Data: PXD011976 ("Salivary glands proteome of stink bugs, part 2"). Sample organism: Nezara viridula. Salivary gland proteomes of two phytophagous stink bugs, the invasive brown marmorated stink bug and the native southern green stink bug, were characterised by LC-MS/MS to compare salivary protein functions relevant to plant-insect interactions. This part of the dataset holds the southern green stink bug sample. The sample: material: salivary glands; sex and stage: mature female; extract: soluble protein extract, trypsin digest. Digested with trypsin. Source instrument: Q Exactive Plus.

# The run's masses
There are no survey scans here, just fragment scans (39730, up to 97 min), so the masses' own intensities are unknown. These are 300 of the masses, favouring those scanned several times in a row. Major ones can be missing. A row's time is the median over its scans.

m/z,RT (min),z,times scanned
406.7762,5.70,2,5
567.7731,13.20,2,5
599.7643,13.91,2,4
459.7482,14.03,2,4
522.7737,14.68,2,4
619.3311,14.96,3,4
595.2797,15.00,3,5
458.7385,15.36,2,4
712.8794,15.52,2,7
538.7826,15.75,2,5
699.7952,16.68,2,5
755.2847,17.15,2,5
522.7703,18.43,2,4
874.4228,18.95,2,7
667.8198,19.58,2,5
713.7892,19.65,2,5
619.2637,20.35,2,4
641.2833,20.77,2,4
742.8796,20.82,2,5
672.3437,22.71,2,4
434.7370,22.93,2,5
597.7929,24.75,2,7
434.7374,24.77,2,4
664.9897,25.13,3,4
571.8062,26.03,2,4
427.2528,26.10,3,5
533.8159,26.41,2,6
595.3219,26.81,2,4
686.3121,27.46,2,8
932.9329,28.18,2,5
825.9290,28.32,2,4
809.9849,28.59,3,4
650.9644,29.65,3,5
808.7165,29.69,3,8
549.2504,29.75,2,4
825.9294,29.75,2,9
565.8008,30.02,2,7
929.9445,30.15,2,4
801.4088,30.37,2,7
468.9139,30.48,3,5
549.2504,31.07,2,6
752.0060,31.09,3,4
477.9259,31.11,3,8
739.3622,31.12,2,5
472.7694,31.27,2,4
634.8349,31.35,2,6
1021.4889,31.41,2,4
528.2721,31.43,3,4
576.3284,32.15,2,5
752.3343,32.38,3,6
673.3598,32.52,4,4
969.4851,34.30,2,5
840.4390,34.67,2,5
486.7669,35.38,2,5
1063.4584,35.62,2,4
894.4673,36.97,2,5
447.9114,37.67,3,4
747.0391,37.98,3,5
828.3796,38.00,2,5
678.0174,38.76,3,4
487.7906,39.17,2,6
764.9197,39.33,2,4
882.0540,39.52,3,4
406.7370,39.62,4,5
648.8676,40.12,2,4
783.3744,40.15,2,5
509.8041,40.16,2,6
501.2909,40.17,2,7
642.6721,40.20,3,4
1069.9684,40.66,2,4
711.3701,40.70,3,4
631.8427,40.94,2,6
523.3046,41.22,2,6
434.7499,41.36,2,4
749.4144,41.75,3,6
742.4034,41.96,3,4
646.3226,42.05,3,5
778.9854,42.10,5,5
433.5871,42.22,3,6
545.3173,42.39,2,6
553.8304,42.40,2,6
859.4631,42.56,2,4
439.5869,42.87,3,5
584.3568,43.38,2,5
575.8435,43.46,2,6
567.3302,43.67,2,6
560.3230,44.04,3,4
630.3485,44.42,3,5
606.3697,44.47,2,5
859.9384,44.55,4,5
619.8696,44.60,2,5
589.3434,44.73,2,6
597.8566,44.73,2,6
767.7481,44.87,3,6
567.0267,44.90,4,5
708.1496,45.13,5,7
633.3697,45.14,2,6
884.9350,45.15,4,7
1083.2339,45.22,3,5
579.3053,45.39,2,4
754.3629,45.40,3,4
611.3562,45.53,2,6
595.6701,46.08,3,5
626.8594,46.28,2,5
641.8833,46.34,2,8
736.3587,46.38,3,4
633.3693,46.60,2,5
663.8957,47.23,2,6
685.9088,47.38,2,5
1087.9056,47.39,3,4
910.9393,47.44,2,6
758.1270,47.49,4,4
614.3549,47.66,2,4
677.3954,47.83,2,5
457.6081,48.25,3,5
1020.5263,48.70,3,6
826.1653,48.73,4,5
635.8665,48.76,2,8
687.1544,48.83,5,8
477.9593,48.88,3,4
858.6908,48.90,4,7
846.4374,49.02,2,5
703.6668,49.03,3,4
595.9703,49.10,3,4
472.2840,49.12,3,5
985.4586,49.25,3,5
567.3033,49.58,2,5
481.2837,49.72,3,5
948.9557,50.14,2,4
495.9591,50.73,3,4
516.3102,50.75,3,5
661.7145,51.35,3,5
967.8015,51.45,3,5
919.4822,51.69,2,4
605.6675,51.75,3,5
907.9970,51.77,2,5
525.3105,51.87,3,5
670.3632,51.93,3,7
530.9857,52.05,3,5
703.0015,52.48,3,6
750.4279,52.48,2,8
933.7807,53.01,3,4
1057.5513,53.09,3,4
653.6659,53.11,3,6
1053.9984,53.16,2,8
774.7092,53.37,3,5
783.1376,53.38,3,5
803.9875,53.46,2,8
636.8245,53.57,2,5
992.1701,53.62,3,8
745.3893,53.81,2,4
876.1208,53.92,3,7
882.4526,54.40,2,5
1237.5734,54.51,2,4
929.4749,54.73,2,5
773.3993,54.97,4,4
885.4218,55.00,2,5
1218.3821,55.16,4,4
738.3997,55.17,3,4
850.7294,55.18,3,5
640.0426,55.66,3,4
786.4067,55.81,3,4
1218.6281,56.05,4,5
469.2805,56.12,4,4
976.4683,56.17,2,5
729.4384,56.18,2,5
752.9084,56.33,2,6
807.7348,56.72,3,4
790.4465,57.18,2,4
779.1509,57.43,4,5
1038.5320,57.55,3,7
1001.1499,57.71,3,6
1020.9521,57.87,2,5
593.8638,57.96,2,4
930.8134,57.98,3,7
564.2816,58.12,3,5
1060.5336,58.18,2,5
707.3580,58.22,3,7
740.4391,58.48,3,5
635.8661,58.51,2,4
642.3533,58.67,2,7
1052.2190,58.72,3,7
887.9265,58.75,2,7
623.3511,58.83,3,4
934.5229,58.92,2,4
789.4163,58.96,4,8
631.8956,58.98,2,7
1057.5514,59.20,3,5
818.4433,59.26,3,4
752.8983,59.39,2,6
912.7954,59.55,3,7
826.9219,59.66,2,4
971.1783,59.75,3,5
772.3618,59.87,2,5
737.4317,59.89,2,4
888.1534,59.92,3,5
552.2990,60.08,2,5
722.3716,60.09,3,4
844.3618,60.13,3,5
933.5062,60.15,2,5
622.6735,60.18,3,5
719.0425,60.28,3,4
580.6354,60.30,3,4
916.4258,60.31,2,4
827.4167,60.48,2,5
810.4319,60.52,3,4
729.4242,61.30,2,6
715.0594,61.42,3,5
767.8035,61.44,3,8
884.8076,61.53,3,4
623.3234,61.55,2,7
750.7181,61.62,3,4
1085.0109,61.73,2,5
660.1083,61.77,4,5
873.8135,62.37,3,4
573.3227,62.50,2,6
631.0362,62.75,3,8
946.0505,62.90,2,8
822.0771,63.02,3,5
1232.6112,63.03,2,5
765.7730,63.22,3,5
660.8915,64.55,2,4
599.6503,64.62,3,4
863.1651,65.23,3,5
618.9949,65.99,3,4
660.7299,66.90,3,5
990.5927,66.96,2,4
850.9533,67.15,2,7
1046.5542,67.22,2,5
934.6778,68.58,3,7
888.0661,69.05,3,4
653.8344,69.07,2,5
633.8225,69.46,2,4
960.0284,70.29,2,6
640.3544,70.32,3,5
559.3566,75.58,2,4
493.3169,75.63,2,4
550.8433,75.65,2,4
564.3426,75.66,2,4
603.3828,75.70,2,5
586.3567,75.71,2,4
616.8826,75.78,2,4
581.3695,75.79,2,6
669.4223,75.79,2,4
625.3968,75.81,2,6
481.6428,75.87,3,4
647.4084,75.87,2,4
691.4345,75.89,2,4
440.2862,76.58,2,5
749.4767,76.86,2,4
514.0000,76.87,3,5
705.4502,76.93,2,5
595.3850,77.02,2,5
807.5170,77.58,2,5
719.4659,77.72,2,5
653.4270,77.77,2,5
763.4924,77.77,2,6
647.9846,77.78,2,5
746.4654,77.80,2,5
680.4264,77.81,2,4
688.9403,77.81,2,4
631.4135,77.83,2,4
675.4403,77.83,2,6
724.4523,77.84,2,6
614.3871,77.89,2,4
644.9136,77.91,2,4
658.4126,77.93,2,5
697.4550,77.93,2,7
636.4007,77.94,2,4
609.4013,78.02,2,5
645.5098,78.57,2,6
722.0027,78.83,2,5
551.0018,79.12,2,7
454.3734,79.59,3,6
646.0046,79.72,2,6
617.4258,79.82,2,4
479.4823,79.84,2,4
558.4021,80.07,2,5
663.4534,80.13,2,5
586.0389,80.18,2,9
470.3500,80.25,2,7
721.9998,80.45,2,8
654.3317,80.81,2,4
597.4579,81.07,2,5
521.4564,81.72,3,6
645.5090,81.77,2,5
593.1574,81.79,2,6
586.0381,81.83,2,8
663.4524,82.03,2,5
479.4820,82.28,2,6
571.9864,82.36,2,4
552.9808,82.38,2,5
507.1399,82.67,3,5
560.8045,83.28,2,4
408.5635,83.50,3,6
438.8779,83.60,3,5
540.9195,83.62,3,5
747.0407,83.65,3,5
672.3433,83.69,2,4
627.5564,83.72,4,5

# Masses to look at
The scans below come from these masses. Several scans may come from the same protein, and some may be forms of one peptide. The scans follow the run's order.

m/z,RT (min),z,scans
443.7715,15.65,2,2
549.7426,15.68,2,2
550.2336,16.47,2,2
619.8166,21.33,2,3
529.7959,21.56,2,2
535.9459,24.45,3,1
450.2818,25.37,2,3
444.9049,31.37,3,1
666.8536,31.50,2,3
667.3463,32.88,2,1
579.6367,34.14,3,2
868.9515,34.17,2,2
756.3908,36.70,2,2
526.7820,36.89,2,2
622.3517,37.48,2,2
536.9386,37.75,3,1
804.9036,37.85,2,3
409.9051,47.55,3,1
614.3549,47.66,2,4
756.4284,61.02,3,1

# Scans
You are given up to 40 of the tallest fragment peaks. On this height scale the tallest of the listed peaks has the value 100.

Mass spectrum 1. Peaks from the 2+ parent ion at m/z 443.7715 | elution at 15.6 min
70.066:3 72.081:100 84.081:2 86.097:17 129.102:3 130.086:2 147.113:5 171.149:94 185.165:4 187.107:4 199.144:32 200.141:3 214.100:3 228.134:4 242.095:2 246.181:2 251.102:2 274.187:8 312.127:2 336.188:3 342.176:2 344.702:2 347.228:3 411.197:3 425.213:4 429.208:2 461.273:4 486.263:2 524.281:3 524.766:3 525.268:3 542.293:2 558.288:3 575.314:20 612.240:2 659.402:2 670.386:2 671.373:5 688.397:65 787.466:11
Possible peptides:
#1 VVINNTVK | 0.99
Interpreted peaks: 147.113 = y1+ +K | 246.181 = y2+ +V | 347.228 = y3+ +T | 461.273 = y4+ +N | 575.314 = y5+ +N | 688.397 = y6+ +I | 344.702 = y6++ | 787.466 = y7+ +V | 199.144 = b2+ +VV | 129.102 = y1-H2O+ | 130.086 = y1-NH3+ | 558.288 = y5-NH3+ | 670.386 = y6-H2O+ | 671.373 = y6-NH3+ | 336.188 = y6-NH3++ | 171.149 = a2+ | 228.134 = internal-IN | 342.176 = internal-INN | 429.208 = internal-NNTV | 72.081 = Imm-V | 84.081 = Imm-K-NH3 | 86.097 = Imm-L/I

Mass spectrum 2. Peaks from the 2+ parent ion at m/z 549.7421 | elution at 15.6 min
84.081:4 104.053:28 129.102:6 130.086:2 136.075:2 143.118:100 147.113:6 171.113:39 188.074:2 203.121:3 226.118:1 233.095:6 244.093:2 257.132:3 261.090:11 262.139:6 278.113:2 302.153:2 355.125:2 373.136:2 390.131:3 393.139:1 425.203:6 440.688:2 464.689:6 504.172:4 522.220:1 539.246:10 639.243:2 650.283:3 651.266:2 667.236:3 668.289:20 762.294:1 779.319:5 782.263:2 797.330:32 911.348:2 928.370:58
Possible peptides:
#1 AVMEENYDK | 0.99
Interpreted peaks: 147.113 = y1+ +K | 262.139 = y2+ +D | 425.203 = y3+ +Y | 539.246 = y4+ +N | 668.289 = y5+ +E | 797.330 = y6+ +E | 928.370 = y7+ +M | 464.689 = y7++ | 171.113 = b2+ +AV | 302.153 = b3+ +M | 129.102 = y1-H2O+ | 130.086 = y1-NH3+ | 522.220 = y4-NH3+ | 650.283 = y5-H2O+ | 651.266 = y5-NH3+ | 779.319 = y6-H2O+ | 911.348 = y7-NH3+ | 143.118 = a2+ | 233.095 = internal-ME-CO | 244.093 = internal-EN | 261.090 = internal-ME | 278.113 = internal-NY | 355.125 = internal-EEN-H2O | 373.136 = internal-EEN | 390.131 = internal-MEE | 393.139 = internal-NYD | 504.172 = internal-MEEN | 84.081 = Imm-K-NH3 | 104.053 = Imm-M | 136.075 = Imm-Y

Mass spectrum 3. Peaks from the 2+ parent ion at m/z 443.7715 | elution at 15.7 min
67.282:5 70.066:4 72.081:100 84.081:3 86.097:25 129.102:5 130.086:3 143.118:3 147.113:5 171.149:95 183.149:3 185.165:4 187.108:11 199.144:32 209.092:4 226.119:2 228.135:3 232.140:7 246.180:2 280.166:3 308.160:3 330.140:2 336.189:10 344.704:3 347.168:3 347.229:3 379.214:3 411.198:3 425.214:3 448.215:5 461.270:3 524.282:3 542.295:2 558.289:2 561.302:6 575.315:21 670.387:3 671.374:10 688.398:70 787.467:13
Same precursor as scan 1 and at about the same time. Shared peaks include that scan's y1+, y2+, y3+, y4+, y5+, y6+, y6++ and y7+.
Possible peptides:
#1 VVINNTVK | 0.99
Interpreted peaks: 147.113 = y1+ +K | 246.180 = y2+ +V | 347.229 = y3+ +T | 461.270 = y4+ +N | 575.315 = y5+ +N | 688.398 = y6+ +I | 344.704 = y6++ | 787.467 = y7+ +V | 199.144 = b2+ +VV | 129.102 = y1-H2O+ | 130.086 = y1-NH3+ | 558.289 = y5-NH3+ | 670.387 = y6-H2O+ | 671.374 = y6-NH3+ | 336.189 = y6-NH3++ | 171.149 = a2+ | 228.135 = internal-IN | 330.140 = internal-NNT | 72.081 = Imm-V | 84.081 = Imm-K-NH3 | 86.097 = Imm-L/I

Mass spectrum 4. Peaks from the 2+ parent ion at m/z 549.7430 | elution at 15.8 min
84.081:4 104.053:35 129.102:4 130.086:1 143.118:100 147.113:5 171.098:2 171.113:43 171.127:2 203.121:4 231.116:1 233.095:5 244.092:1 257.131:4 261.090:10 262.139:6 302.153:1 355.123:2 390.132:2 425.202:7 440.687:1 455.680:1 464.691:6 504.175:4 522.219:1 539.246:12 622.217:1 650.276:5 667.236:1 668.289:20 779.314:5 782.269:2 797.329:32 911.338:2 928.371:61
The same precursor as scan 2 and at about the same time. Recurring here: that scan's y1+, y2+, y3+, y4+, y5+, y6+, y7+ and y7++.
Possible peptides:
#1 AVMEENYDK | 0.99
Interpreted peaks: 147.113 = y1+ +K | 262.139 = y2+ +D | 425.202 = y3+ +Y | 539.246 = y4+ +N | 668.289 = y5+ +E | 797.329 = y6+ +E | 928.371 = y7+ +M | 464.691 = y7++ | 171.113 = b2+ +AV | 302.153 = b3+ +M | 129.102 = y1-H2O+ | 130.086 = y1-NH3+ | 522.219 = y4-NH3+ | 650.276 = y5-H2O+ | 779.314 = y6-H2O+ | 911.338 = y7-NH3+ | 455.680 = y7-H2O++ | 143.118 = a2+ | 203.121 = internal-VM-CO | 231.116 = internal-VM | 233.095 = internal-ME-CO | 244.092 = internal-EN | 261.090 = internal-ME | 390.132 = internal-MEE | 504.175 = internal-MEEN | 84.081 = Imm-K-NH3 | 104.053 = Imm-M

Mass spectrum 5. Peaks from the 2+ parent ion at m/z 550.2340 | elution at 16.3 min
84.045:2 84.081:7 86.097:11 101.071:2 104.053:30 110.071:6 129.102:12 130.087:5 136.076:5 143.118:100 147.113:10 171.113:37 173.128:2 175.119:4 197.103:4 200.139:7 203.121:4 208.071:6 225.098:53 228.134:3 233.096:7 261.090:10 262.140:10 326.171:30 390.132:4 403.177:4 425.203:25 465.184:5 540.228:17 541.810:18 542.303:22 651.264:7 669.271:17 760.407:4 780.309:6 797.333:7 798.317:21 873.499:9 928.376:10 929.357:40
Against scan 4, the neutral mass is about 0.98 Da heavier. Shared peaks include that scan's b2+, y1+, y2+ and y3+. Shifted by that mass, divided by the ion's charge: scan 4's y4+ to 540.228, y5+ to 669.271, y6+ to 798.317, y7+ to 929.357, y7++ to 465.184.
Possible peptides:
#1 AVMEEN[Deamidated]YDK | 0.99
Interpreted peaks: 147.113 = y1+ +K | 262.140 = y2+ +D | 425.203 = y3+ +Y | 540.228 = y4+ +N[Deamidated] | 669.271 = y5+ +E | 798.317 = y6+ +E | 929.357 = y7+ +M | 465.184 = y7++ | 171.113 = b2+ +AV | 129.102 = y1-H2O+ | 130.087 = y1-NH3+ | 651.264 = y5-H2O+ | 780.309 = y6-H2O+ | 143.118 = a2+ | 233.096 = internal-ME-CO | 261.090 = internal-ME | 390.132 = internal-MEE | 84.045 = Imm-E-H2O | 84.081 = Imm-K-NH3 | 104.053 = Imm-M | 136.076 = Imm-Y

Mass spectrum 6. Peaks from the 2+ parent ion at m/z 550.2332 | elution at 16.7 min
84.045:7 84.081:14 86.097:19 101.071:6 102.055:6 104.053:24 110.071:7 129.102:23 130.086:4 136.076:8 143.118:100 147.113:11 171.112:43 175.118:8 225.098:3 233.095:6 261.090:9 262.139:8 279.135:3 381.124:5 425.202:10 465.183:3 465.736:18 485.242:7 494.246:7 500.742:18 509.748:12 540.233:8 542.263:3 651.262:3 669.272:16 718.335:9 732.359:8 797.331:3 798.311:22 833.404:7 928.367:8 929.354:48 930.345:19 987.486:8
Same precursor as scan 5 and at about the same time. The peaks in common include that scan's y1+, y2+, y3+, y4+, y5+, y6+, y7+ and y7++.
Possible peptides:
#1 AVMEEN[Deamidated]YDK | 0.99
Interpreted peaks: 147.113 = y1+ +K | 262.139 = y2+ +D | 425.202 = y3+ +Y | 540.233 = y4+ +N[Deamidated] | 669.272 = y5+ +E | 798.311 = y6+ +E | 929.354 = y7+ +M | 465.183 = y7++ | 171.112 = b2+ +AV | 129.102 = y1-H2O+ | 130.086 = y1-NH3+ | 651.262 = y5-H2O+ | 143.118 = a2+ | 233.095 = internal-ME-CO | 261.090 = internal-ME | 84.045 = Imm-E-H2O | 84.081 = Imm-K-NH3 | 102.055 = Imm-E | 104.053 = Imm-M | 136.076 = Imm-Y

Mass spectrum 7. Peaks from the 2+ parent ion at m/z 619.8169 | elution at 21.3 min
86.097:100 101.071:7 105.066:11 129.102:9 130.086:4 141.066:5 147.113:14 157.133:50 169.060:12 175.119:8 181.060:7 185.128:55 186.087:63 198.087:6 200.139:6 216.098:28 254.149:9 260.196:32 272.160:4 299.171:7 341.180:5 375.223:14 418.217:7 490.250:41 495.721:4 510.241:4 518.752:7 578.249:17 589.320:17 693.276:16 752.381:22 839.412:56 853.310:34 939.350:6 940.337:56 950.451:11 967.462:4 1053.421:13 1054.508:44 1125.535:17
Possible peptides:
#1 IASQSYVN[Deamidated]DLK | 0.99
Interpreted peaks: 147.113 = y1+ +K | 260.196 = y2+ +L | 375.223 = y3+ +D | 490.250 = y4+ +N[Deamidated] | 589.320 = y5+ +V | 752.381 = y6+ +Y | 839.412 = y7+ +S | 967.462 = y8+ +Q | 1054.508 = y9+ +S | 1125.535 = y10+ +A | 185.128 = b2+ +IA | 272.160 = b3+ +S | 129.102 = y1-H2O+ | 130.086 = y1-NH3+ | 950.451 = y8-NH3+ | 518.752 = y9-H2O++ | 254.149 = b3-H2O+ | 157.133 = a2+ | 198.087 = internal-SQ-H2O | 216.098 = internal-SQ | 86.097 = Imm-L/I | 101.071 = Imm-Q

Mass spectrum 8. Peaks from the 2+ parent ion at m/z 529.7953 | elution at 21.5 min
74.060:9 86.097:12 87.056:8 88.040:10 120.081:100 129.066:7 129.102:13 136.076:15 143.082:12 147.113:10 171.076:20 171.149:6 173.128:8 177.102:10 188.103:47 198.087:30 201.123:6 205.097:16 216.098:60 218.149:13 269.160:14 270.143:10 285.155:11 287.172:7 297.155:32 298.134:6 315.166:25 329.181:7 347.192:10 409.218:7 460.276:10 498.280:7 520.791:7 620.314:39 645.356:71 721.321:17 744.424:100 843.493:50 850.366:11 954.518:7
Possible peptides:
#1 NTVVGQLEAK | 0.99
Interpreted peaks: 147.113 = y1+ +K | 218.149 = y2+ +A | 347.192 = y3+ +E | 460.276 = y4+ +L | 645.356 = y6+ +GQ | 744.424 = y7+ +V | 843.493 = y8+ +V | 216.098 = b2+ +NT | 315.166 = b3+ +V | 129.102 = y1-H2O+ | 201.123 = y2-NH3+ | 329.181 = y3-H2O+ | 198.087 = b2-H2O+ | 297.155 = b3-H2O+ | 87.056 = a1+ | 188.103 = a2+ | 287.172 = a3+ | 520.791 = precursor-H2O++ | 285.155 = internal-VGQ | 74.060 = Imm-T | 86.097 = Imm-L/I

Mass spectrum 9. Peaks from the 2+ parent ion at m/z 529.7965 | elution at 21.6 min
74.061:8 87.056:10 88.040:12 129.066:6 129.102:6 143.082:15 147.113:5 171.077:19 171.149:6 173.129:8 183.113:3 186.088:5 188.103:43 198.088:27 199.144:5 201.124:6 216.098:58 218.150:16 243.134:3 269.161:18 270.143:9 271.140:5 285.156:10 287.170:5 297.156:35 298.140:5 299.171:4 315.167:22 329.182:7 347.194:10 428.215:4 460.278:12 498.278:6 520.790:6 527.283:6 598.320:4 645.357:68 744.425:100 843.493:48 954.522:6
Same precursor as scan 8 and at about the same time. Recurring here: scan 8's b3+, y1+, y2+, y3+, y4+, y6+, y7+ and y8+.
Possible peptides:
#1 NTVVGQLEAK | 0.99
Interpreted peaks: 147.113 = y1+ +K | 218.150 = y2+ +A | 347.194 = y3+ +E | 460.278 = y4+ +L | 645.357 = y6+ +GQ | 744.425 = y7+ +V | 843.493 = y8+ +V | 216.098 = b2+ +NT | 315.167 = b3+ +V | 129.102 = y1-H2O+ | 201.124 = y2-NH3+ | 329.182 = y3-H2O+ | 198.088 = b2-H2O+ | 297.156 = b3-H2O+ | 298.140 = b3-NH3+ | 87.056 = a1+ | 188.103 = a2+ | 287.170 = a3+ | 520.790 = precursor-H2O++ | 171.149 = internal-VV-CO | 186.088 = internal-GQ | 199.144 = internal-VV | 243.134 = internal-LE | 285.156 = internal-VGQ | 299.171 = internal-GQL | 428.215 = internal-GQLE | 74.061 = Imm-T

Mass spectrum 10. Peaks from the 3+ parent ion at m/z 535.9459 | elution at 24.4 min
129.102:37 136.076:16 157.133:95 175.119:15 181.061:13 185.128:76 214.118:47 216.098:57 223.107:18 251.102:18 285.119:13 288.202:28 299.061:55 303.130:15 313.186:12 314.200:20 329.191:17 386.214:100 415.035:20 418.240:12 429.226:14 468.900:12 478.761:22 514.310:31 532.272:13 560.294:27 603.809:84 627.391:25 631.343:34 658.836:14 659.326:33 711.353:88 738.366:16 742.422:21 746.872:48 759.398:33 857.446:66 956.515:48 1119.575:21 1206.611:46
Compared with scan 7, the neutral mass is about 367.20 Da heavier. Recurring here: scan 7's b2+. Moved by the same mass: scan 7's y1+ to 514.310 (y5+ here), y2+ to 627.391 (y6+ here), y3+ to 742.422 (y7+ here), y4+ to 857.446 (y8+ here), y5+ to 956.515 (y9+ here).
Possible peptides:
#1 IASQSYVN[Deamidated]DLKGPGR | 0.99
Interpreted peaks: 175.119 = y1+ +R | 329.191 = y3+ +PG | 386.214 = y4+ +G | 514.310 = y5+ +K | 627.391 = y6+ +L | 314.200 = y6++ | 742.422 = y7+ +D | 857.446 = y8+ +N[Deamidated] | 429.226 = y8++ | 956.515 = y9+ +V | 478.761 = y9++ | 1119.575 = y10+ +Y | 560.294 = y10++ | 1206.611 = y11+ +S | 603.809 = y11++ | 711.353 = y13++ +SQ | 746.872 = y14++ +A | 185.128 = b2+ +IA | 658.836 = y12-H2O++ | 659.326 = y12-NH3++ | 738.366 = y14-NH3++ | 157.133 = a2+ | 216.098 = internal-SQ | 223.107 = internal-SY-CO | 251.102 = internal-SY | 285.119 = internal-SQS-H2O | 303.130 = internal-SQS | 136.076 = Imm-Y

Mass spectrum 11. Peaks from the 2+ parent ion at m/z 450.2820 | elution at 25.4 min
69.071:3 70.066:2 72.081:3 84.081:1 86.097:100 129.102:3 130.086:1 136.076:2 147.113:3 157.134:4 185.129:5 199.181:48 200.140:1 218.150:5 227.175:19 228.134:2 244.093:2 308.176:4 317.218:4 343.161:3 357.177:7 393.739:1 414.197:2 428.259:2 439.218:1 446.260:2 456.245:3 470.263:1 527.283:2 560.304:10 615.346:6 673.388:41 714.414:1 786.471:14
Possible peptides:
#1 ILLNEVAK | 0.99
Interpreted peaks: 147.113 = y1+ +K | 218.150 = y2+ +A | 317.218 = y3+ +V | 446.260 = y4+ +E | 560.304 = y5+ +N | 673.388 = y6+ +L | 786.471 = y7+ +L | 393.739 = y7++ | 227.175 = b2+ +IL | 129.102 = y1-H2O+ | 130.086 = y1-NH3+ | 200.140 = y2-H2O+ | 199.181 = a2+ | 228.134 = internal-LN | 244.093 = internal-NE | 343.161 = internal-NEV | 357.177 = internal-LNE | 414.197 = internal-NEVA | 456.245 = internal-LNEV | 470.263 = internal-LLNE | 72.081 = Imm-V | 84.081 = Imm-K-NH3 | 86.097 = Imm-L/I

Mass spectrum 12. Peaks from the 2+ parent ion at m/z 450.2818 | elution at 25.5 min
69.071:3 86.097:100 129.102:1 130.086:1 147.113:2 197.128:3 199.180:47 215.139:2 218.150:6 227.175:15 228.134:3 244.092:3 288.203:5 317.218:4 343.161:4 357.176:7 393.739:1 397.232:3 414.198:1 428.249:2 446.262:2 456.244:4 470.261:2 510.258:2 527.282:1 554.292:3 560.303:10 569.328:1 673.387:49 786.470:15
Same precursor as scan 11 and at about the same time. The peaks in common include scan 11's y1+, y2+, y3+, y4+, y5+, y6+, y7+ and y7++.
Possible peptides:
#1 ILLNEVAK | 0.99
Interpreted peaks: 147.113 = y1+ +K | 218.150 = y2+ +A | 317.218 = y3+ +V | 446.262 = y4+ +E | 560.303 = y5+ +N | 673.387 = y6+ +L | 786.470 = y7+ +L | 393.739 = y7++ | 227.175 = b2+ +IL | 129.102 = y1-H2O+ | 130.086 = y1-NH3+ | 428.249 = y4-H2O+ | 199.180 = a2+ | 228.134 = internal-LN | 244.092 = internal-NE | 343.161 = internal-NEV | 357.176 = internal-LNE | 414.198 = internal-NEVA | 456.244 = internal-LNEV | 470.261 = internal-LLNE | 86.097 = Imm-L/I

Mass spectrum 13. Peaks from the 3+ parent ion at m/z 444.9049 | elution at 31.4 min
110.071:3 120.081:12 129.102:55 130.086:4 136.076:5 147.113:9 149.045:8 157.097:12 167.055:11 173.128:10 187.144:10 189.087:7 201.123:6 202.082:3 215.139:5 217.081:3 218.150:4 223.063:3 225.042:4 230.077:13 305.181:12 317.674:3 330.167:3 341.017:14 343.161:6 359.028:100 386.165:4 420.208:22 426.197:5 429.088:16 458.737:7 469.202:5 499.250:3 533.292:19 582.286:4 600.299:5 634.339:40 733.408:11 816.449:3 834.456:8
Possible peptides:
#1 GVNDLTVTLDSAK | 0.99
Interpreted peaks: 147.113 = y1+ +K | 218.150 = y2+ +A | 305.181 = y3+ +S | 420.208 = y4+ +D | 533.292 = y5+ +L | 634.339 = y6+ +T | 317.674 = y6++ | 733.408 = y7+ +V | 834.456 = y8+ +T | 157.097 = b2+ +GV | 386.165 = b4+ +ND | 499.250 = b5+ +L | 600.299 = b6+ +T | 130.086 = y1-NH3+ | 201.123 = y2-NH3+ | 816.449 = y8-H2O+ | 582.286 = b6-H2O+ | 129.102 = a2+ | 187.144 = internal-LT-CO | 202.082 = internal-ND-CO | 215.139 = internal-LT | 230.077 = internal-ND | 330.167 = internal-DLT | 343.161 = internal-NDL

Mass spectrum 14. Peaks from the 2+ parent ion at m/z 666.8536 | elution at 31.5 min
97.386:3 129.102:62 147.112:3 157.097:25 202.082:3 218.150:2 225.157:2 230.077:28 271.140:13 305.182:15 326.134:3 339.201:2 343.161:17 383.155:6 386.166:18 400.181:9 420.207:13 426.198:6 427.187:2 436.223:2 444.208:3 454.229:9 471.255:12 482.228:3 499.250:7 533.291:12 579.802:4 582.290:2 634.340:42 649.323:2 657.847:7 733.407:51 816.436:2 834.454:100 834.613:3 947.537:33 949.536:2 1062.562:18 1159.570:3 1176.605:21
Same neutral mass as scan 13, at another charge and at about the same time. Recurring here: scan 13's y1+, y2+, y3+, y4+, y5+, y6+, y7+ and y8+.
Possible peptides:
#1 GVNDLTVTLDSAK | 0.99
Interpreted peaks: 147.112 = y1+ +K | 218.150 = y2+ +A | 305.182 = y3+ +S | 420.207 = y4+ +D | 533.291 = y5+ +L | 634.340 = y6+ +T | 733.407 = y7+ +V | 834.454 = y8+ +T | 947.537 = y9+ +L | 1062.562 = y10+ +D | 1176.605 = y11+ +N | 157.097 = b2+ +GV | 271.140 = b3+ +N | 386.166 = b4+ +D | 499.250 = b5+ +L | 816.436 = y8-H2O+ | 1159.570 = y11-NH3+ | 579.802 = y11-H2O++ | 482.228 = b5-NH3+ | 582.290 = b6-H2O+ | 129.102 = a2+ | 471.255 = a5+ | 657.847 = precursor-H2O++ | 202.082 = internal-ND-CO | 230.077 = internal-ND | 343.161 = internal-NDL | 444.208 = internal-NDLT

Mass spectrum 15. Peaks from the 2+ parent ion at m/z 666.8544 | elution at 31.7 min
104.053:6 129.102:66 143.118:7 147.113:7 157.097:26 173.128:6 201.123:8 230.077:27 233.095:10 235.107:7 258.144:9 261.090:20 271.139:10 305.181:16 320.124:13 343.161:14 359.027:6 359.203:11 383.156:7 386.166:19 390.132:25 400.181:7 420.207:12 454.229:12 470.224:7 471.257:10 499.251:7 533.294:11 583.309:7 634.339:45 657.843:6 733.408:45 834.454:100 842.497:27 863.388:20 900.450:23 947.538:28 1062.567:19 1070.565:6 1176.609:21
Same neutral mass as scan 13, at another charge and at about the same time. Shared peaks include that scan's b5+, y1+, y3+, y4+, y5+, y6+, y7+ and y8+.
Possible peptides:
#1 GVNDLTVTLDSAK | 0.99
Interpreted peaks: 147.113 = y1+ +K | 305.181 = y3+ +SA | 420.207 = y4+ +D | 533.294 = y5+ +L | 634.339 = y6+ +T | 733.408 = y7+ +V | 834.454 = y8+ +T | 947.538 = y9+ +L | 1062.567 = y10+ +D | 1176.609 = y11+ +N | 157.097 = b2+ +GV | 271.139 = b3+ +N | 386.166 = b4+ +D | 499.251 = b5+ +L | 201.123 = y2-NH3+ | 129.102 = a2+ | 471.257 = a5+ | 657.843 = precursor-H2O++ | 230.077 = internal-ND | 343.161 = internal-NDL

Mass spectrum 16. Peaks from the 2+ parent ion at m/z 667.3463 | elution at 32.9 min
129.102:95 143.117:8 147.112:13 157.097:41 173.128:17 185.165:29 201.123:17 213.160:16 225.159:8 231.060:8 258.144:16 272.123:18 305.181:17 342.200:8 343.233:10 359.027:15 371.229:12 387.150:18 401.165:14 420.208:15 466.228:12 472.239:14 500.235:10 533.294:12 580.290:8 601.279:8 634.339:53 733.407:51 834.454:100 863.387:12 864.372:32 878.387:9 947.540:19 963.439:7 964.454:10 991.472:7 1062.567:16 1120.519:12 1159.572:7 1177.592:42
Compared with scan 15, the neutral mass is about 0.98 Da heavier. Shared peaks include that scan's y3+, y4+, y5+, y6+, y7+, y8+, y9+ and y10+. Shifted by that mass: scan 15's b3+ to 272.123, b4+ to 387.150, b5+ to 500.235, y11+ to 1177.592.
Possible peptides:
#1 GVN[Deamidated]DLTVTLDSAK | 0.99
Interpreted peaks: 147.112 = y1+ +K | 305.181 = y3+ +SA | 420.208 = y4+ +D | 533.294 = y5+ +L | 634.339 = y6+ +T | 733.407 = y7+ +V | 834.454 = y8+ +T | 947.540 = y9+ +L | 1062.567 = y10+ +D | 1177.592 = y11+ +N[Deamidated] | 157.097 = b2+ +GV | 272.123 = b3+ +N[Deamidated] | 387.150 = b4+ +D | 500.235 = b5+ +L | 601.279 = b6+ +T | 201.123 = y2-NH3+ | 1159.572 = y11-H2O+ | 580.290 = y11-H2O++ | 129.102 = a2+ | 472.239 = a5+ | 231.060 = internal-N[Deamidated]D

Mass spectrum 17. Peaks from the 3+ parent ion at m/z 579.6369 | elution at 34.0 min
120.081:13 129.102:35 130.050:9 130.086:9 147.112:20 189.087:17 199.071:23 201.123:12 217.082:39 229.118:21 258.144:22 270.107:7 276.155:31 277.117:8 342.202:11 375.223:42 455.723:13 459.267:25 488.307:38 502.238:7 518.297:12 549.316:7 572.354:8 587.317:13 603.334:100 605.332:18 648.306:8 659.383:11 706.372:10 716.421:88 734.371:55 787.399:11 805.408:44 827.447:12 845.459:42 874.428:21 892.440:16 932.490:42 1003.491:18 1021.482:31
Possible peptides:
#1 KLFESEASEIDIVEK | 0.99
Interpreted peaks: 147.112 = y1+ +K | 276.155 = y2+ +E | 375.223 = y3+ +V | 488.307 = y4+ +I | 603.334 = y5+ +D | 716.421 = y6+ +I | 845.459 = y7+ +E | 932.490 = y8+ +S | 518.297 = b4+ | 605.332 = b5+ +S | 734.371 = b6+ +E | 805.408 = b7+ +A | 892.440 = b8+ +S | 1021.482 = b9+ +E | 129.102 = y1-H2O+ | 130.086 = y1-NH3+ | 258.144 = y2-H2O+ | 827.447 = y7-H2O+ | 587.317 = b5-H2O+ | 787.399 = b7-H2O+ | 874.428 = b8-H2O+ | 502.238 = b9-H2O++ | 706.372 = a6+ | 189.087 = internal-ES-CO | 199.071 = internal-ES-H2O | 201.123 = internal-ID-CO | 217.082 = internal-ES | 229.118 = internal-ID | 277.117 = internal-FE | 342.202 = internal-IDI | 120.081 = Imm-F
Further peaks fit a co-eluting peptide: LAQHVPTLHPTSEELSIGNIR, charge 4, m/z 578.81; its peaks: 459.267 = y4+ | 549.316 = b5+ | 572.354 = y5+ | 659.383 = y6+

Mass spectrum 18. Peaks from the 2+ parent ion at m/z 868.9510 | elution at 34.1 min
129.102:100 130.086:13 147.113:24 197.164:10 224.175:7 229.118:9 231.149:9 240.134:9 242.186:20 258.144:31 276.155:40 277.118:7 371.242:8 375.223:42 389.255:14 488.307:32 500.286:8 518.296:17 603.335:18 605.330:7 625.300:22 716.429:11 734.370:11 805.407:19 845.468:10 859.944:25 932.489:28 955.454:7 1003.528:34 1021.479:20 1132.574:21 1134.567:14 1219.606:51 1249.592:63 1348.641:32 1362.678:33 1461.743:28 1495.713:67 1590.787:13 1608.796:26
Same neutral mass as scan 17, at another charge and at about the same time. Shared peaks include that scan's b9+, y1+, y2+, y3+, y4+, y5+, y7+ and y8+.
Possible peptides:
#1 KLFESEASEIDIVEK | 0.99
Interpreted peaks: 147.113 = y1+ +K | 276.155 = y2+ +E | 375.223 = y3+ +V | 488.307 = y4+ +I | 603.335 = y5+ +D | 845.468 = y7+ +EI | 932.489 = y8+ +S | 1003.528 = y9+ +A | 1132.574 = y10+ +E | 1219.606 = y11+ +S | 1348.641 = y12+ +E | 1495.713 = y13+ +F | 1608.796 = y14+ +L | 242.186 = b2+ +KL | 389.255 = b3+ +F | 518.296 = b4+ +E | 605.330 = b5+ +S | 734.370 = b6+ +E | 805.407 = b7+ +A | 1021.479 = b9+ +SE | 1134.567 = b10+ +I | 1249.592 = b11+ +D | 625.300 = b11++ | 1362.678 = b12+ +I | 1461.743 = b13+ +V | 1590.787 = b14+ +E | 129.102 = y1-H2O+ | 130.086 = y1-NH3+ | 258.144 = y2-H2O+ | 224.175 = b2-H2O+ | 371.242 = b3-H2O+ | 500.286 = b4-H2O+ | 859.944 = precursor-H2O++ | 229.118 = internal-ID | 277.118 = internal-FE

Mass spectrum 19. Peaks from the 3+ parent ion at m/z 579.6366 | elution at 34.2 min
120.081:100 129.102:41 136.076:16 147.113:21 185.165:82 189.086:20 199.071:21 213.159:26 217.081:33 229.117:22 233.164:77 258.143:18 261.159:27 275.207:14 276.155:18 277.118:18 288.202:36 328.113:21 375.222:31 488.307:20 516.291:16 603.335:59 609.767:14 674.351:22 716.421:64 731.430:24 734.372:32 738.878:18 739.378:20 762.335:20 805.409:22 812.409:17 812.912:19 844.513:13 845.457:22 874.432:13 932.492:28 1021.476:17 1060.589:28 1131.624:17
The same neutral mass as scan 18, at another charge and at about the same time. The peaks in common include scan 18's b9+, y1+, y2+, y3+, y4+, y5+, y7+ and y8+.
Possible peptides:
#1 KLFESEASEIDIVEK | 0.99
Interpreted peaks: 147.113 = y1+ +K | 276.155 = y2+ +E | 375.222 = y3+ +V | 488.307 = y4+ +I | 603.335 = y5+ +D | 716.421 = y6+ +I | 845.457 = y7+ +E | 932.492 = y8+ +S | 734.372 = b6+ | 805.409 = b7+ +A | 1021.476 = b9+ +SE | 129.102 = y1-H2O+ | 258.143 = y2-H2O+ | 874.432 = b8-H2O+ | 185.165 = internal-IV-CO | 189.086 = internal-ES-CO | 199.071 = internal-ES-H2O | 213.159 = internal-IV | 217.081 = internal-ES | 229.117 = internal-ID | 233.164 = internal-LF-CO | 261.159 = internal-LF | 277.118 = internal-FE | 120.081 = Imm-F

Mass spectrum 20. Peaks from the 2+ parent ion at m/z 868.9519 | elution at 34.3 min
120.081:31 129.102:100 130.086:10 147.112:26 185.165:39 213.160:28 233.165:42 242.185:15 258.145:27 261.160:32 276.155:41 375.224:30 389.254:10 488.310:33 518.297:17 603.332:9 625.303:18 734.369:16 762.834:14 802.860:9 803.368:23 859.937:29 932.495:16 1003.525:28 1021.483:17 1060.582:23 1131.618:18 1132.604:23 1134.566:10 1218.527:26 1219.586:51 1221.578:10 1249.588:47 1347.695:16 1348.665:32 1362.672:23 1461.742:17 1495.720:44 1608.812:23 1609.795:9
The same neutral mass as scan 17, in a different charge state and at about the same time. The peaks in common include scan 17's b6+, b9+, y1+, y2+, y3+, y4+, y5+ and y8+.
Possible peptides:
#1 KLFESEASEIDIVEK | 0.99
Interpreted peaks: 147.112 = y1+ +K | 276.155 = y2+ +E | 375.224 = y3+ +V | 488.310 = y4+ +I | 603.332 = y5+ +D | 932.495 = y8+ +SEI | 1003.525 = y9+ +A | 1219.586 = y11+ +SE | 1348.665 = y12+ +E | 1495.720 = y13+ +F | 1608.812 = y14+ +L | 242.185 = b2+ +KL | 389.254 = b3+ +F | 518.297 = b4+ +E | 734.369 = b6+ +SE | 1021.483 = b9+ +ASE | 1134.566 = b10+ +I | 1249.588 = b11+ +D | 625.303 = b11++ | 1362.672 = b12+ +I | 1461.742 = b13+ +V | 129.102 = y1-H2O+ | 130.086 = y1-NH3+ | 258.145 = y2-H2O+ | 859.937 = precursor-H2O++ | 185.165 = internal-IV-CO | 213.160 = internal-IV | 233.165 = internal-LF-CO | 261.160 = internal-LF | 120.081 = Imm-F

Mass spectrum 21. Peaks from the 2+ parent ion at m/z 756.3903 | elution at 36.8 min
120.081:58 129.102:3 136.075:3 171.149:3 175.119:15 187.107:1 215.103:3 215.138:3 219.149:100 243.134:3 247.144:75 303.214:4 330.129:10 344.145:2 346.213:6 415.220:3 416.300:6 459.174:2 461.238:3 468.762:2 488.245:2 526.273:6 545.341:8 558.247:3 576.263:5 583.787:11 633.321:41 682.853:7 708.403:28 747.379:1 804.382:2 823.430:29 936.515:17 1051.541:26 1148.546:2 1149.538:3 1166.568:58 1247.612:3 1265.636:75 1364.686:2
Possible peptides:
#1 FVVDDIDYELKR | 0.99
Interpreted peaks: 175.119 = y1+ +R | 303.214 = y2+ +K | 416.300 = y3+ +L | 545.341 = y4+ +E | 708.403 = y5+ +Y | 823.430 = y6+ +D | 936.515 = y7+ +I | 468.762 = y7++ | 1051.541 = y8+ +D | 526.273 = y8++ | 1166.568 = y9+ +D | 583.787 = y9++ | 1265.636 = y10+ +V | 633.321 = y10++ | 682.853 = y11++ +V | 247.144 = b2+ +FV | 346.213 = b3+ +V | 461.238 = b4+ +D | 576.263 = b5+ +D | 804.382 = b7+ +ID | 1148.546 = y9-H2O+ | 1149.538 = y9-NH3+ | 219.149 = a2+ | 747.379 = precursor-H2O++ | 187.107 = internal-VD-CO | 215.103 = internal-VD | 215.138 = internal-EL-CO | 243.134 = internal-EL | 330.129 = internal-VDD | 344.145 = internal-DDI | 459.174 = internal-DDID | 120.081 = Imm-F | 136.075 = Imm-Y

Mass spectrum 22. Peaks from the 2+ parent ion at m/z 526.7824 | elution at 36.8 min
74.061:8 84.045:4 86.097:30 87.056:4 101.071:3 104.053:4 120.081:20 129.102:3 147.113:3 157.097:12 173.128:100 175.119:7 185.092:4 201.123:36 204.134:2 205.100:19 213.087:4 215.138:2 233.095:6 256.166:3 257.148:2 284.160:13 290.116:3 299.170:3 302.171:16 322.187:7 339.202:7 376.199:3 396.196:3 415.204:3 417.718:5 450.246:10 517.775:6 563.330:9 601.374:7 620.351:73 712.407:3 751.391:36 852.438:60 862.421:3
Possible peptides:
#1 SLTMGLQFR | 0.99
Interpreted peaks: 175.119 = y1+ +R | 322.187 = y2+ +F | 450.246 = y3+ +Q | 563.330 = y4+ +L | 620.351 = y5+ +G | 751.391 = y6+ +M | 376.199 = y6++ | 852.438 = y7+ +T | 201.123 = b2+ +SL | 302.171 = b3+ +T | 417.718 = y7-H2O++ | 284.160 = b3-H2O+ | 415.204 = b4-H2O+ | 173.128 = a2+ | 517.775 = precursor-H2O++ | 205.100 = internal-TM-CO | 215.138 = internal-LT | 233.095 = internal-TM | 290.116 = internal-TMG | 299.170 = internal-GLQ | 74.061 = Imm-T | 84.045 = Imm-Q-NH3 | 86.097 = Imm-L/I | 101.071 = Imm-Q | 104.053 = Imm-M | 120.081 = Imm-F

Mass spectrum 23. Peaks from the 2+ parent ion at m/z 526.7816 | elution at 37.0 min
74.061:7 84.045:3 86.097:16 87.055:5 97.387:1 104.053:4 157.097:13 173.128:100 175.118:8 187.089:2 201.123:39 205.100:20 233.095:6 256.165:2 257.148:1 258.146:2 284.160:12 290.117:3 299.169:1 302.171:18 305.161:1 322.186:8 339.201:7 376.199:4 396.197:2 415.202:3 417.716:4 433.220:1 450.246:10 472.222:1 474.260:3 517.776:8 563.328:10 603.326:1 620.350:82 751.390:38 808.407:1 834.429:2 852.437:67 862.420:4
The same precursor as scan 22 and at about the same time. Shared peaks include scan 22's y1+, y2+, y3+, y4+, y5+, y6+, y6++ and y7+.
Possible peptides:
#1 SLTMGLQFR | 0.99
Interpreted peaks: 175.118 = y1+ +R | 322.186 = y2+ +F | 450.246 = y3+ +Q | 563.328 = y4+ +L | 620.350 = y5+ +G | 751.390 = y6+ +M | 376.199 = y6++ | 852.437 = y7+ +T | 201.123 = b2+ +SL | 302.171 = b3+ +T | 305.161 = y2-NH3+ | 834.429 = y7-H2O+ | 417.716 = y7-H2O++ | 474.260 = y8-H2O++ | 284.160 = b3-H2O+ | 415.202 = b4-H2O+ | 472.222 = b5-H2O+ | 173.128 = a2+ | 517.776 = precursor-H2O++ | 205.100 = internal-TM-CO | 233.095 = internal-TM | 290.117 = internal-TMG | 299.169 = internal-GLQ | 74.061 = Imm-T | 84.045 = Imm-Q-NH3 | 86.097 = Imm-L/I | 104.053 = Imm-M

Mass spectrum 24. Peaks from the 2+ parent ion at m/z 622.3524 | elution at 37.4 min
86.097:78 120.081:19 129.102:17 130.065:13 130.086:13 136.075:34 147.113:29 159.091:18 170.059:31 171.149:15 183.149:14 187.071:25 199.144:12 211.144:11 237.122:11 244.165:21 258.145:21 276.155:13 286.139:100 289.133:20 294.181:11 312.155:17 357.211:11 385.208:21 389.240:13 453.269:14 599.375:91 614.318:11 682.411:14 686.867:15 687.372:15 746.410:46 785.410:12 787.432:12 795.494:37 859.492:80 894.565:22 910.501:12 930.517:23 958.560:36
Possible peptides:
#1 ADVVLM[Oxidation]PLLEK | 0.99
Interpreted peaks: 147.113 = y1+ +K | 276.155 = y2+ +E | 389.240 = y3+ +L | 599.375 = y5+ +PL | 746.410 = y6+ +M[Oxidation] | 859.492 = y7+ +L | 958.560 = y8+ +V | 187.071 = b2+ +AD | 286.139 = b3+ +V | 385.208 = b4+ +V | 129.102 = y1-H2O+ | 130.086 = y1-NH3+ | 682.411 = y6-CH4SO+ | 795.494 = y7-CH4SO+ | 894.565 = y8-CH4SO+ | 258.145 = a3+ | 357.211 = a4+ | 171.149 = internal-VV-CO | 183.149 = internal-PL-CO | 199.144 = internal-VV | 211.144 = internal-PL | 453.269 = internal-PLLE | 86.097 = Imm-L/I

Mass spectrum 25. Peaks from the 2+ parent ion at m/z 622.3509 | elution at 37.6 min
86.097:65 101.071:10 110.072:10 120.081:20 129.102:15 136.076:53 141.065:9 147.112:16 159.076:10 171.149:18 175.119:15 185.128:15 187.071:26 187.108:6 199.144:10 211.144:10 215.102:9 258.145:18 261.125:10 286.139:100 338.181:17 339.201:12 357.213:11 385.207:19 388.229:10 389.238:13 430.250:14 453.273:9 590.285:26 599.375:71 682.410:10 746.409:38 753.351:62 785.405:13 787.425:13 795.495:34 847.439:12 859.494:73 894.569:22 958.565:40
The same precursor as scan 24 and at about the same time. The peaks in common include that scan's b3+, b4+, y1+, y3+, y5+, y6+, y7+ and y8+.
Possible peptides:
#1 ADVVLM[Oxidation]PLLEK | 0.99
Interpreted peaks: 147.112 = y1+ +K | 389.238 = y3+ +LE | 599.375 = y5+ +PL | 746.409 = y6+ +M[Oxidation] | 859.494 = y7+ +L | 430.250 = y7++ | 958.565 = y8+ +V | 187.071 = b2+ +AD | 286.139 = b3+ +V | 385.207 = b4+ +V | 129.102 = y1-H2O+ | 682.410 = y6-CH4SO+ | 795.495 = y7-CH4SO+ | 894.569 = y8-CH4SO+ | 159.076 = a2+ | 258.145 = a3+ | 357.213 = a4+ | 171.149 = internal-VV-CO | 187.108 = internal-DV-CO | 199.144 = internal-VV | 211.144 = internal-PL | 215.102 = internal-DV | 261.125 = internal-LM[Oxidation] | 453.273 = internal-PLLE | 86.097 = Imm-L/I

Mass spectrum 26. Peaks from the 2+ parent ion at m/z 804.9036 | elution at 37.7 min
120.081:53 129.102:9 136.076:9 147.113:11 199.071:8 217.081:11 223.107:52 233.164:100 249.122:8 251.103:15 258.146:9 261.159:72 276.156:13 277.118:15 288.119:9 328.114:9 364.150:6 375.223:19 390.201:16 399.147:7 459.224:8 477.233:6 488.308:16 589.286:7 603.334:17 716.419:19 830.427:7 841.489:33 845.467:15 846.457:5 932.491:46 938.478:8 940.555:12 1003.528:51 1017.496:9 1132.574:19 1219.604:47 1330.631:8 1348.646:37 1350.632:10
Against scan 18, the neutral mass is about 128.09 Da lighter. Recurring here: that scan's y4+, y5+, y7+, y8+, y9+, y10+, y11+ and y12+. Shifted by that mass: scan 18's b3+ to 261.159 (b2+ here), b4+ to 390.201 (b3+ here), b5+ to 477.233 (b4+ here).
Possible peptides:
#1 LFESEASEIDIVEK | 0.99
Interpreted peaks: 147.113 = y1+ +K | 276.156 = y2+ +E | 375.223 = y3+ +V | 488.308 = y4+ +I | 603.334 = y5+ +D | 716.419 = y6+ +I | 845.467 = y7+ +E | 932.491 = y8+ +S | 1003.528 = y9+ +A | 1132.574 = y10+ +E | 1219.604 = y11+ +S | 1348.646 = y12+ +E | 261.159 = b2+ +LF | 390.201 = b3+ +E | 477.233 = b4+ +S | 129.102 = y1-H2O+ | 258.146 = y2-H2O+ | 1330.631 = y12-H2O+ | 459.224 = b4-H2O+ | 233.164 = a2+ | 199.071 = internal-ES-H2O | 217.081 = internal-ES | 249.122 = internal-FE-CO | 277.118 = internal-FE | 288.119 = internal-SEA | 364.150 = internal-FES | 120.081 = Imm-F

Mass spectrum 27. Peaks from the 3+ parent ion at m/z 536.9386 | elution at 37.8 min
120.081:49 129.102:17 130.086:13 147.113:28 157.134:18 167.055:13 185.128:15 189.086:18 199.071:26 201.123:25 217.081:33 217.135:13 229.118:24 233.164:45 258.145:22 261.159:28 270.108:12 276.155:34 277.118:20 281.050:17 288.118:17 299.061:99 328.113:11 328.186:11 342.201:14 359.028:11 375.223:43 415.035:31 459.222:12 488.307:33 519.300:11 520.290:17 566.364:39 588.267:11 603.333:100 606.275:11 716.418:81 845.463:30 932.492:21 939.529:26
The same neutral mass as scan 26, at another charge and at about the same time. The peaks in common include scan 26's y1+, y2+, y3+, y4+, y5+, y6+, y7+ and y8+.
Possible peptides:
#1 LFESEASEIDIVEK | 0.99
Interpreted peaks: 147.113 = y1+ +K | 276.155 = y2+ +E | 375.223 = y3+ +V | 488.307 = y4+ +I | 603.333 = y5+ +D | 716.418 = y6+ +I | 845.463 = y7+ +E | 932.492 = y8+ +S | 261.159 = b2+ +LF | 606.275 = b5+ +ESE | 129.102 = y1-H2O+ | 130.086 = y1-NH3+ | 258.145 = y2-H2O+ | 459.222 = b4-H2O+ | 588.267 = b5-H2O+ | 233.164 = a2+ | 189.086 = internal-ES-CO | 199.071 = internal-ES-H2O | 201.123 = internal-ID-CO | 217.081 = internal-ES | 229.118 = internal-ID | 270.108 = internal-SEA-H2O | 277.118 = internal-FE | 288.118 = internal-SEA | 328.186 = internal-DIV | 342.201 = internal-IDI | 120.081 = Imm-F

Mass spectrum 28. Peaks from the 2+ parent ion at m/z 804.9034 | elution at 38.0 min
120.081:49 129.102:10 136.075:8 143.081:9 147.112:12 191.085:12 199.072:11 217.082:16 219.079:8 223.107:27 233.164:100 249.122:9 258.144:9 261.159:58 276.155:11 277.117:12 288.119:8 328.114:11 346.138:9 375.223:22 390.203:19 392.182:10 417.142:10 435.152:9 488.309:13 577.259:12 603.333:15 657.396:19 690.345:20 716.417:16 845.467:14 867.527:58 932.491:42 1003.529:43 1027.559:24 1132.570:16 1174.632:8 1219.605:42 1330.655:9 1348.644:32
The same precursor as scan 26 and at about the same time. The peaks in common include scan 26's y5+, y6+, y7+, y8+, y9+, y10+, y11+ and y12+.
Possible peptides:
#1 LFESEASEIDIVEK | 0.99
Interpreted peaks: 147.112 = y1+ +K | 276.155 = y2+ +E | 375.223 = y3+ +V | 488.309 = y4+ +I | 603.333 = y5+ +D | 716.417 = y6+ +I | 845.467 = y7+ +E | 932.491 = y8+ +S | 1003.529 = y9+ +A | 1132.570 = y10+ +E | 1219.605 = y11+ +S | 1348.644 = y12+ +E | 261.159 = b2+ +LF | 390.203 = b3+ +E | 129.102 = y1-H2O+ | 258.144 = y2-H2O+ | 233.164 = a2+ | 199.072 = internal-ES-H2O | 217.082 = internal-ES | 249.122 = internal-FE-CO | 277.117 = internal-FE | 288.119 = internal-SEA | 120.081 = Imm-F

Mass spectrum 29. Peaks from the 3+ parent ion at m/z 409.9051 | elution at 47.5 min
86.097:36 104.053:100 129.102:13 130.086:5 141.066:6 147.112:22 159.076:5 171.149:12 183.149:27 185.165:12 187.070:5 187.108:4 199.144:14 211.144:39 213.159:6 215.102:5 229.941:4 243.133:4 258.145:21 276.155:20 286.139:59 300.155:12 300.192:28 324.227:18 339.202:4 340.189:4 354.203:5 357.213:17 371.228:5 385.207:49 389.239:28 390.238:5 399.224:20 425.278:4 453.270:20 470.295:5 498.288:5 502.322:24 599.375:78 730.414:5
Relative to scan 25, the neutral mass is about 15.99 Da lighter. The peaks in common include that scan's b2+, b3+, b4+, y1+, y3+ and y5+. Shifted by that mass: that scan's y6+ to 730.414.
Possible peptides:
#1 ADVVLMPLLEK | 0.99
Interpreted peaks: 147.112 = y1+ +K | 276.155 = y2+ +E | 389.239 = y3+ +L | 502.322 = y4+ +L | 599.375 = y5+ +P | 300.192 = y5++ | 730.414 = y6+ +M | 187.070 = b2+ +AD | 286.139 = b3+ +V | 385.207 = b4+ +V | 498.288 = b5+ +L | 129.102 = y1-H2O+ | 130.086 = y1-NH3+ | 371.228 = y3-H2O+ | 159.076 = a2+ | 258.145 = a3+ | 357.213 = a4+ | 470.295 = a5+ | 171.149 = internal-VV-CO | 183.149 = internal-PL-CO | 185.165 = internal-VL-CO | 187.108 = internal-DV-CO | 199.144 = internal-VV | 211.144 = internal-PL | 213.159 = internal-VL | 215.102 = internal-DV | 243.133 = internal-LE | 324.227 = internal-PLL | 453.270 = internal-PLLE | 86.097 = Imm-L/I | 104.053 = Imm-M

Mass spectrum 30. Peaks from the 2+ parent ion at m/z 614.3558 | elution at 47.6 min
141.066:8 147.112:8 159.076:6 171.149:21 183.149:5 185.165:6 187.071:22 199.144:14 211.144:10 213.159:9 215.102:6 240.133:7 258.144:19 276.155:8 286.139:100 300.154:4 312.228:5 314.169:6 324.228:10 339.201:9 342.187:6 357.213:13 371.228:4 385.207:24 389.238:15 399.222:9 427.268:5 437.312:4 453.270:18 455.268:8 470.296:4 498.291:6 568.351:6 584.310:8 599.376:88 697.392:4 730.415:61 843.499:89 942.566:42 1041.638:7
Same neutral mass as scan 29, at another charge and at about the same time. The peaks in common include scan 29's b3+, b4+, b5+, y1+, y2+, y3+, y5+ and y6+.
Possible peptides:
#1 ADVVLMPLLEK | 0.99
Interpreted peaks: 147.112 = y1+ +K | 276.155 = y2+ +E | 389.238 = y3+ +L | 599.376 = y5+ +PL | 730.415 = y6+ +M | 843.499 = y7+ +L | 942.566 = y8+ +V | 1041.638 = y9+ +V | 187.071 = b2+ +AD | 286.139 = b3+ +V | 385.207 = b4+ +V | 498.291 = b5+ +L | 371.228 = y3-H2O+ | 159.076 = a2+ | 258.144 = a3+ | 357.213 = a4+ | 470.296 = a5+ | 171.149 = internal-VV-CO | 183.149 = internal-PL-CO | 185.165 = internal-VL-CO | 199.144 = internal-VV | 211.144 = internal-PL | 213.159 = internal-VL | 215.102 = internal-DV | 312.228 = internal-VVL | 314.169 = internal-DVV | 324.228 = internal-PLL | 453.270 = internal-PLLE | 455.268 = internal-LMPL

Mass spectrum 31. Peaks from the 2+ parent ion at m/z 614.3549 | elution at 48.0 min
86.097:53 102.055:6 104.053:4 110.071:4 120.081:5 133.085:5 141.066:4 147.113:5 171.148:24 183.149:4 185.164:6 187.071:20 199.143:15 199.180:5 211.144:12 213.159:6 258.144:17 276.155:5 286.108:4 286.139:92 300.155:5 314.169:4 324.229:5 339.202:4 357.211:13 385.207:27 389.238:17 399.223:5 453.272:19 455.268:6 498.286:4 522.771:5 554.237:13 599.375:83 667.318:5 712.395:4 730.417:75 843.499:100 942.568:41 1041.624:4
Same neutral mass as scan 29, at another charge and at about the same time. Recurring here: that scan's b3+, b4+, b5+, y1+, y2+, y3+, y5+ and y6+.
Possible peptides:
#1 ADVVLMPLLEK | 0.99
Interpreted peaks: 147.113 = y1+ +K | 276.155 = y2+ +E | 389.238 = y3+ +L | 599.375 = y5+ +PL | 730.417 = y6+ +M | 843.499 = y7+ +L | 942.568 = y8+ +V | 187.071 = b2+ +AD | 286.139 = b3+ +V | 385.207 = b4+ +V | 498.286 = b5+ +L | 258.144 = a3+ | 357.211 = a4+ | 171.148 = internal-VV-CO | 183.149 = internal-PL-CO | 185.164 = internal-VL-CO | 199.143 = internal-VV | 211.144 = internal-PL | 213.159 = internal-VL | 314.169 = internal-DVV | 324.229 = internal-PLL | 453.272 = internal-PLLE | 455.268 = internal-LMPL | 86.097 = Imm-L/I | 102.055 = Imm-E | 104.053 = Imm-M

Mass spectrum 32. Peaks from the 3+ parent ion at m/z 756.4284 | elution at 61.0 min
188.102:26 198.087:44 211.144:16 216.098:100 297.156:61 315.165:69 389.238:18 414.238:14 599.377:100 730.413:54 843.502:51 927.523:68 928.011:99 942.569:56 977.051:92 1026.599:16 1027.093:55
Compared with scan 30, this peptide measures about 1039.57 Da heavier. Shared peaks include that scan's y3+, y5+, y6+, y7+ and y8+.
Possible peptides:
#1 NTVVGQLEAKADVVLMPLLEK | 0.90
Interpreted peaks: 389.238 = y3+ +LEK | 599.377 = y5+ +PL | 730.413 = y6+ +M | 843.502 = y7+ +L | 942.569 = y8+ +V | 927.523 = y17++ | 977.051 = y18++ +V | 1026.599 = y19++ +V | 216.098 = b2+ +NT | 315.165 = b3+ +V | 414.238 = b4+ +V | 198.087 = b2-H2O+ | 297.156 = b3-H2O+ | 188.102 = a2+ | 211.144 = internal-PL

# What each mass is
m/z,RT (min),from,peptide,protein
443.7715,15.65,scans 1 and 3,VVINNTVK,Neuropeptide (A0A9P0HVU8)
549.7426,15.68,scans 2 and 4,AVMEENYDK,Neuropeptide (A0A9P0HVU8)
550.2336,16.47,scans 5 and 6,AVMEEN[Deamidated]YDK,Neuropeptide (A0A9P0HVU8)
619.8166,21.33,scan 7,IASQSYVN[Deamidated]DLK,Neuropeptide (A0A9P0HVU8)
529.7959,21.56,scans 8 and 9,NTVVGQLEAK,Neuropeptide (A0A9P0HVU8)
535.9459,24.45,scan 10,IASQSYVN[Deamidated]DLKGPGR,Neuropeptide (A0A9P0HVU8)
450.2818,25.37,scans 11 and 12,ILLNEVAK,Neuropeptide (A0A9P0HVU8)
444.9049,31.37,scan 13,GVNDLTVTLDSAK,Neuropeptide (A0A9P0HVU8)
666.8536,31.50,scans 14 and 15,GVNDLTVTLDSAK,Neuropeptide (A0A9P0HVU8)
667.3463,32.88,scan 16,GVN[Deamidated]DLTVTLDSAK,Neuropeptide (A0A9P0HVU8)
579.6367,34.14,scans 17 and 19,KLFESEASEIDIVEK,Neuropeptide (A0A9P0HVU8)
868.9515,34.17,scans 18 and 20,KLFESEASEIDIVEK,Neuropeptide (A0A9P0HVU8)
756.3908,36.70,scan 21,FVVDDIDYELKR,Neuropeptide (A0A9P0HVU8)
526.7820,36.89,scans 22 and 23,SLTMGLQFR,Neuropeptide (A0A9P0HVU8)
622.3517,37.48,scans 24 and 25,ADVVLM[Oxidation]PLLEK,Neuropeptide (A0A9P0HVU8)
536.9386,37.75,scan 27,LFESEASEIDIVEK,Neuropeptide (A0A9P0HVU8)
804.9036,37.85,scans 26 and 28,LFESEASEIDIVEK,Neuropeptide (A0A9P0HVU8)
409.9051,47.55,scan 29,ADVVLMPLLEK,Neuropeptide (A0A9P0HVU8)
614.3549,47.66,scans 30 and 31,ADVVLMPLLEK,Neuropeptide (A0A9P0HVU8)
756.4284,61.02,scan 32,NTVVGQLEAKADVVLMPLLEK,Neuropeptide (A0A9P0HVU8)

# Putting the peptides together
- Scans 1, 2, 3, 4, 5, 6, 7, 8, 9, 10, 11, 12, 13, 14, 15, 16, 17, 18, 19, 20, 21, 22, 23, 24, 25, 26, 27, 28, 29, 30, 31 and 32: 13 peptides of Neuropeptide (NEZAVI_LOCUS15863, A0A9P0HVU8). These scans cover residues 170-184, 193-233 and 243-296 of its 310 residues.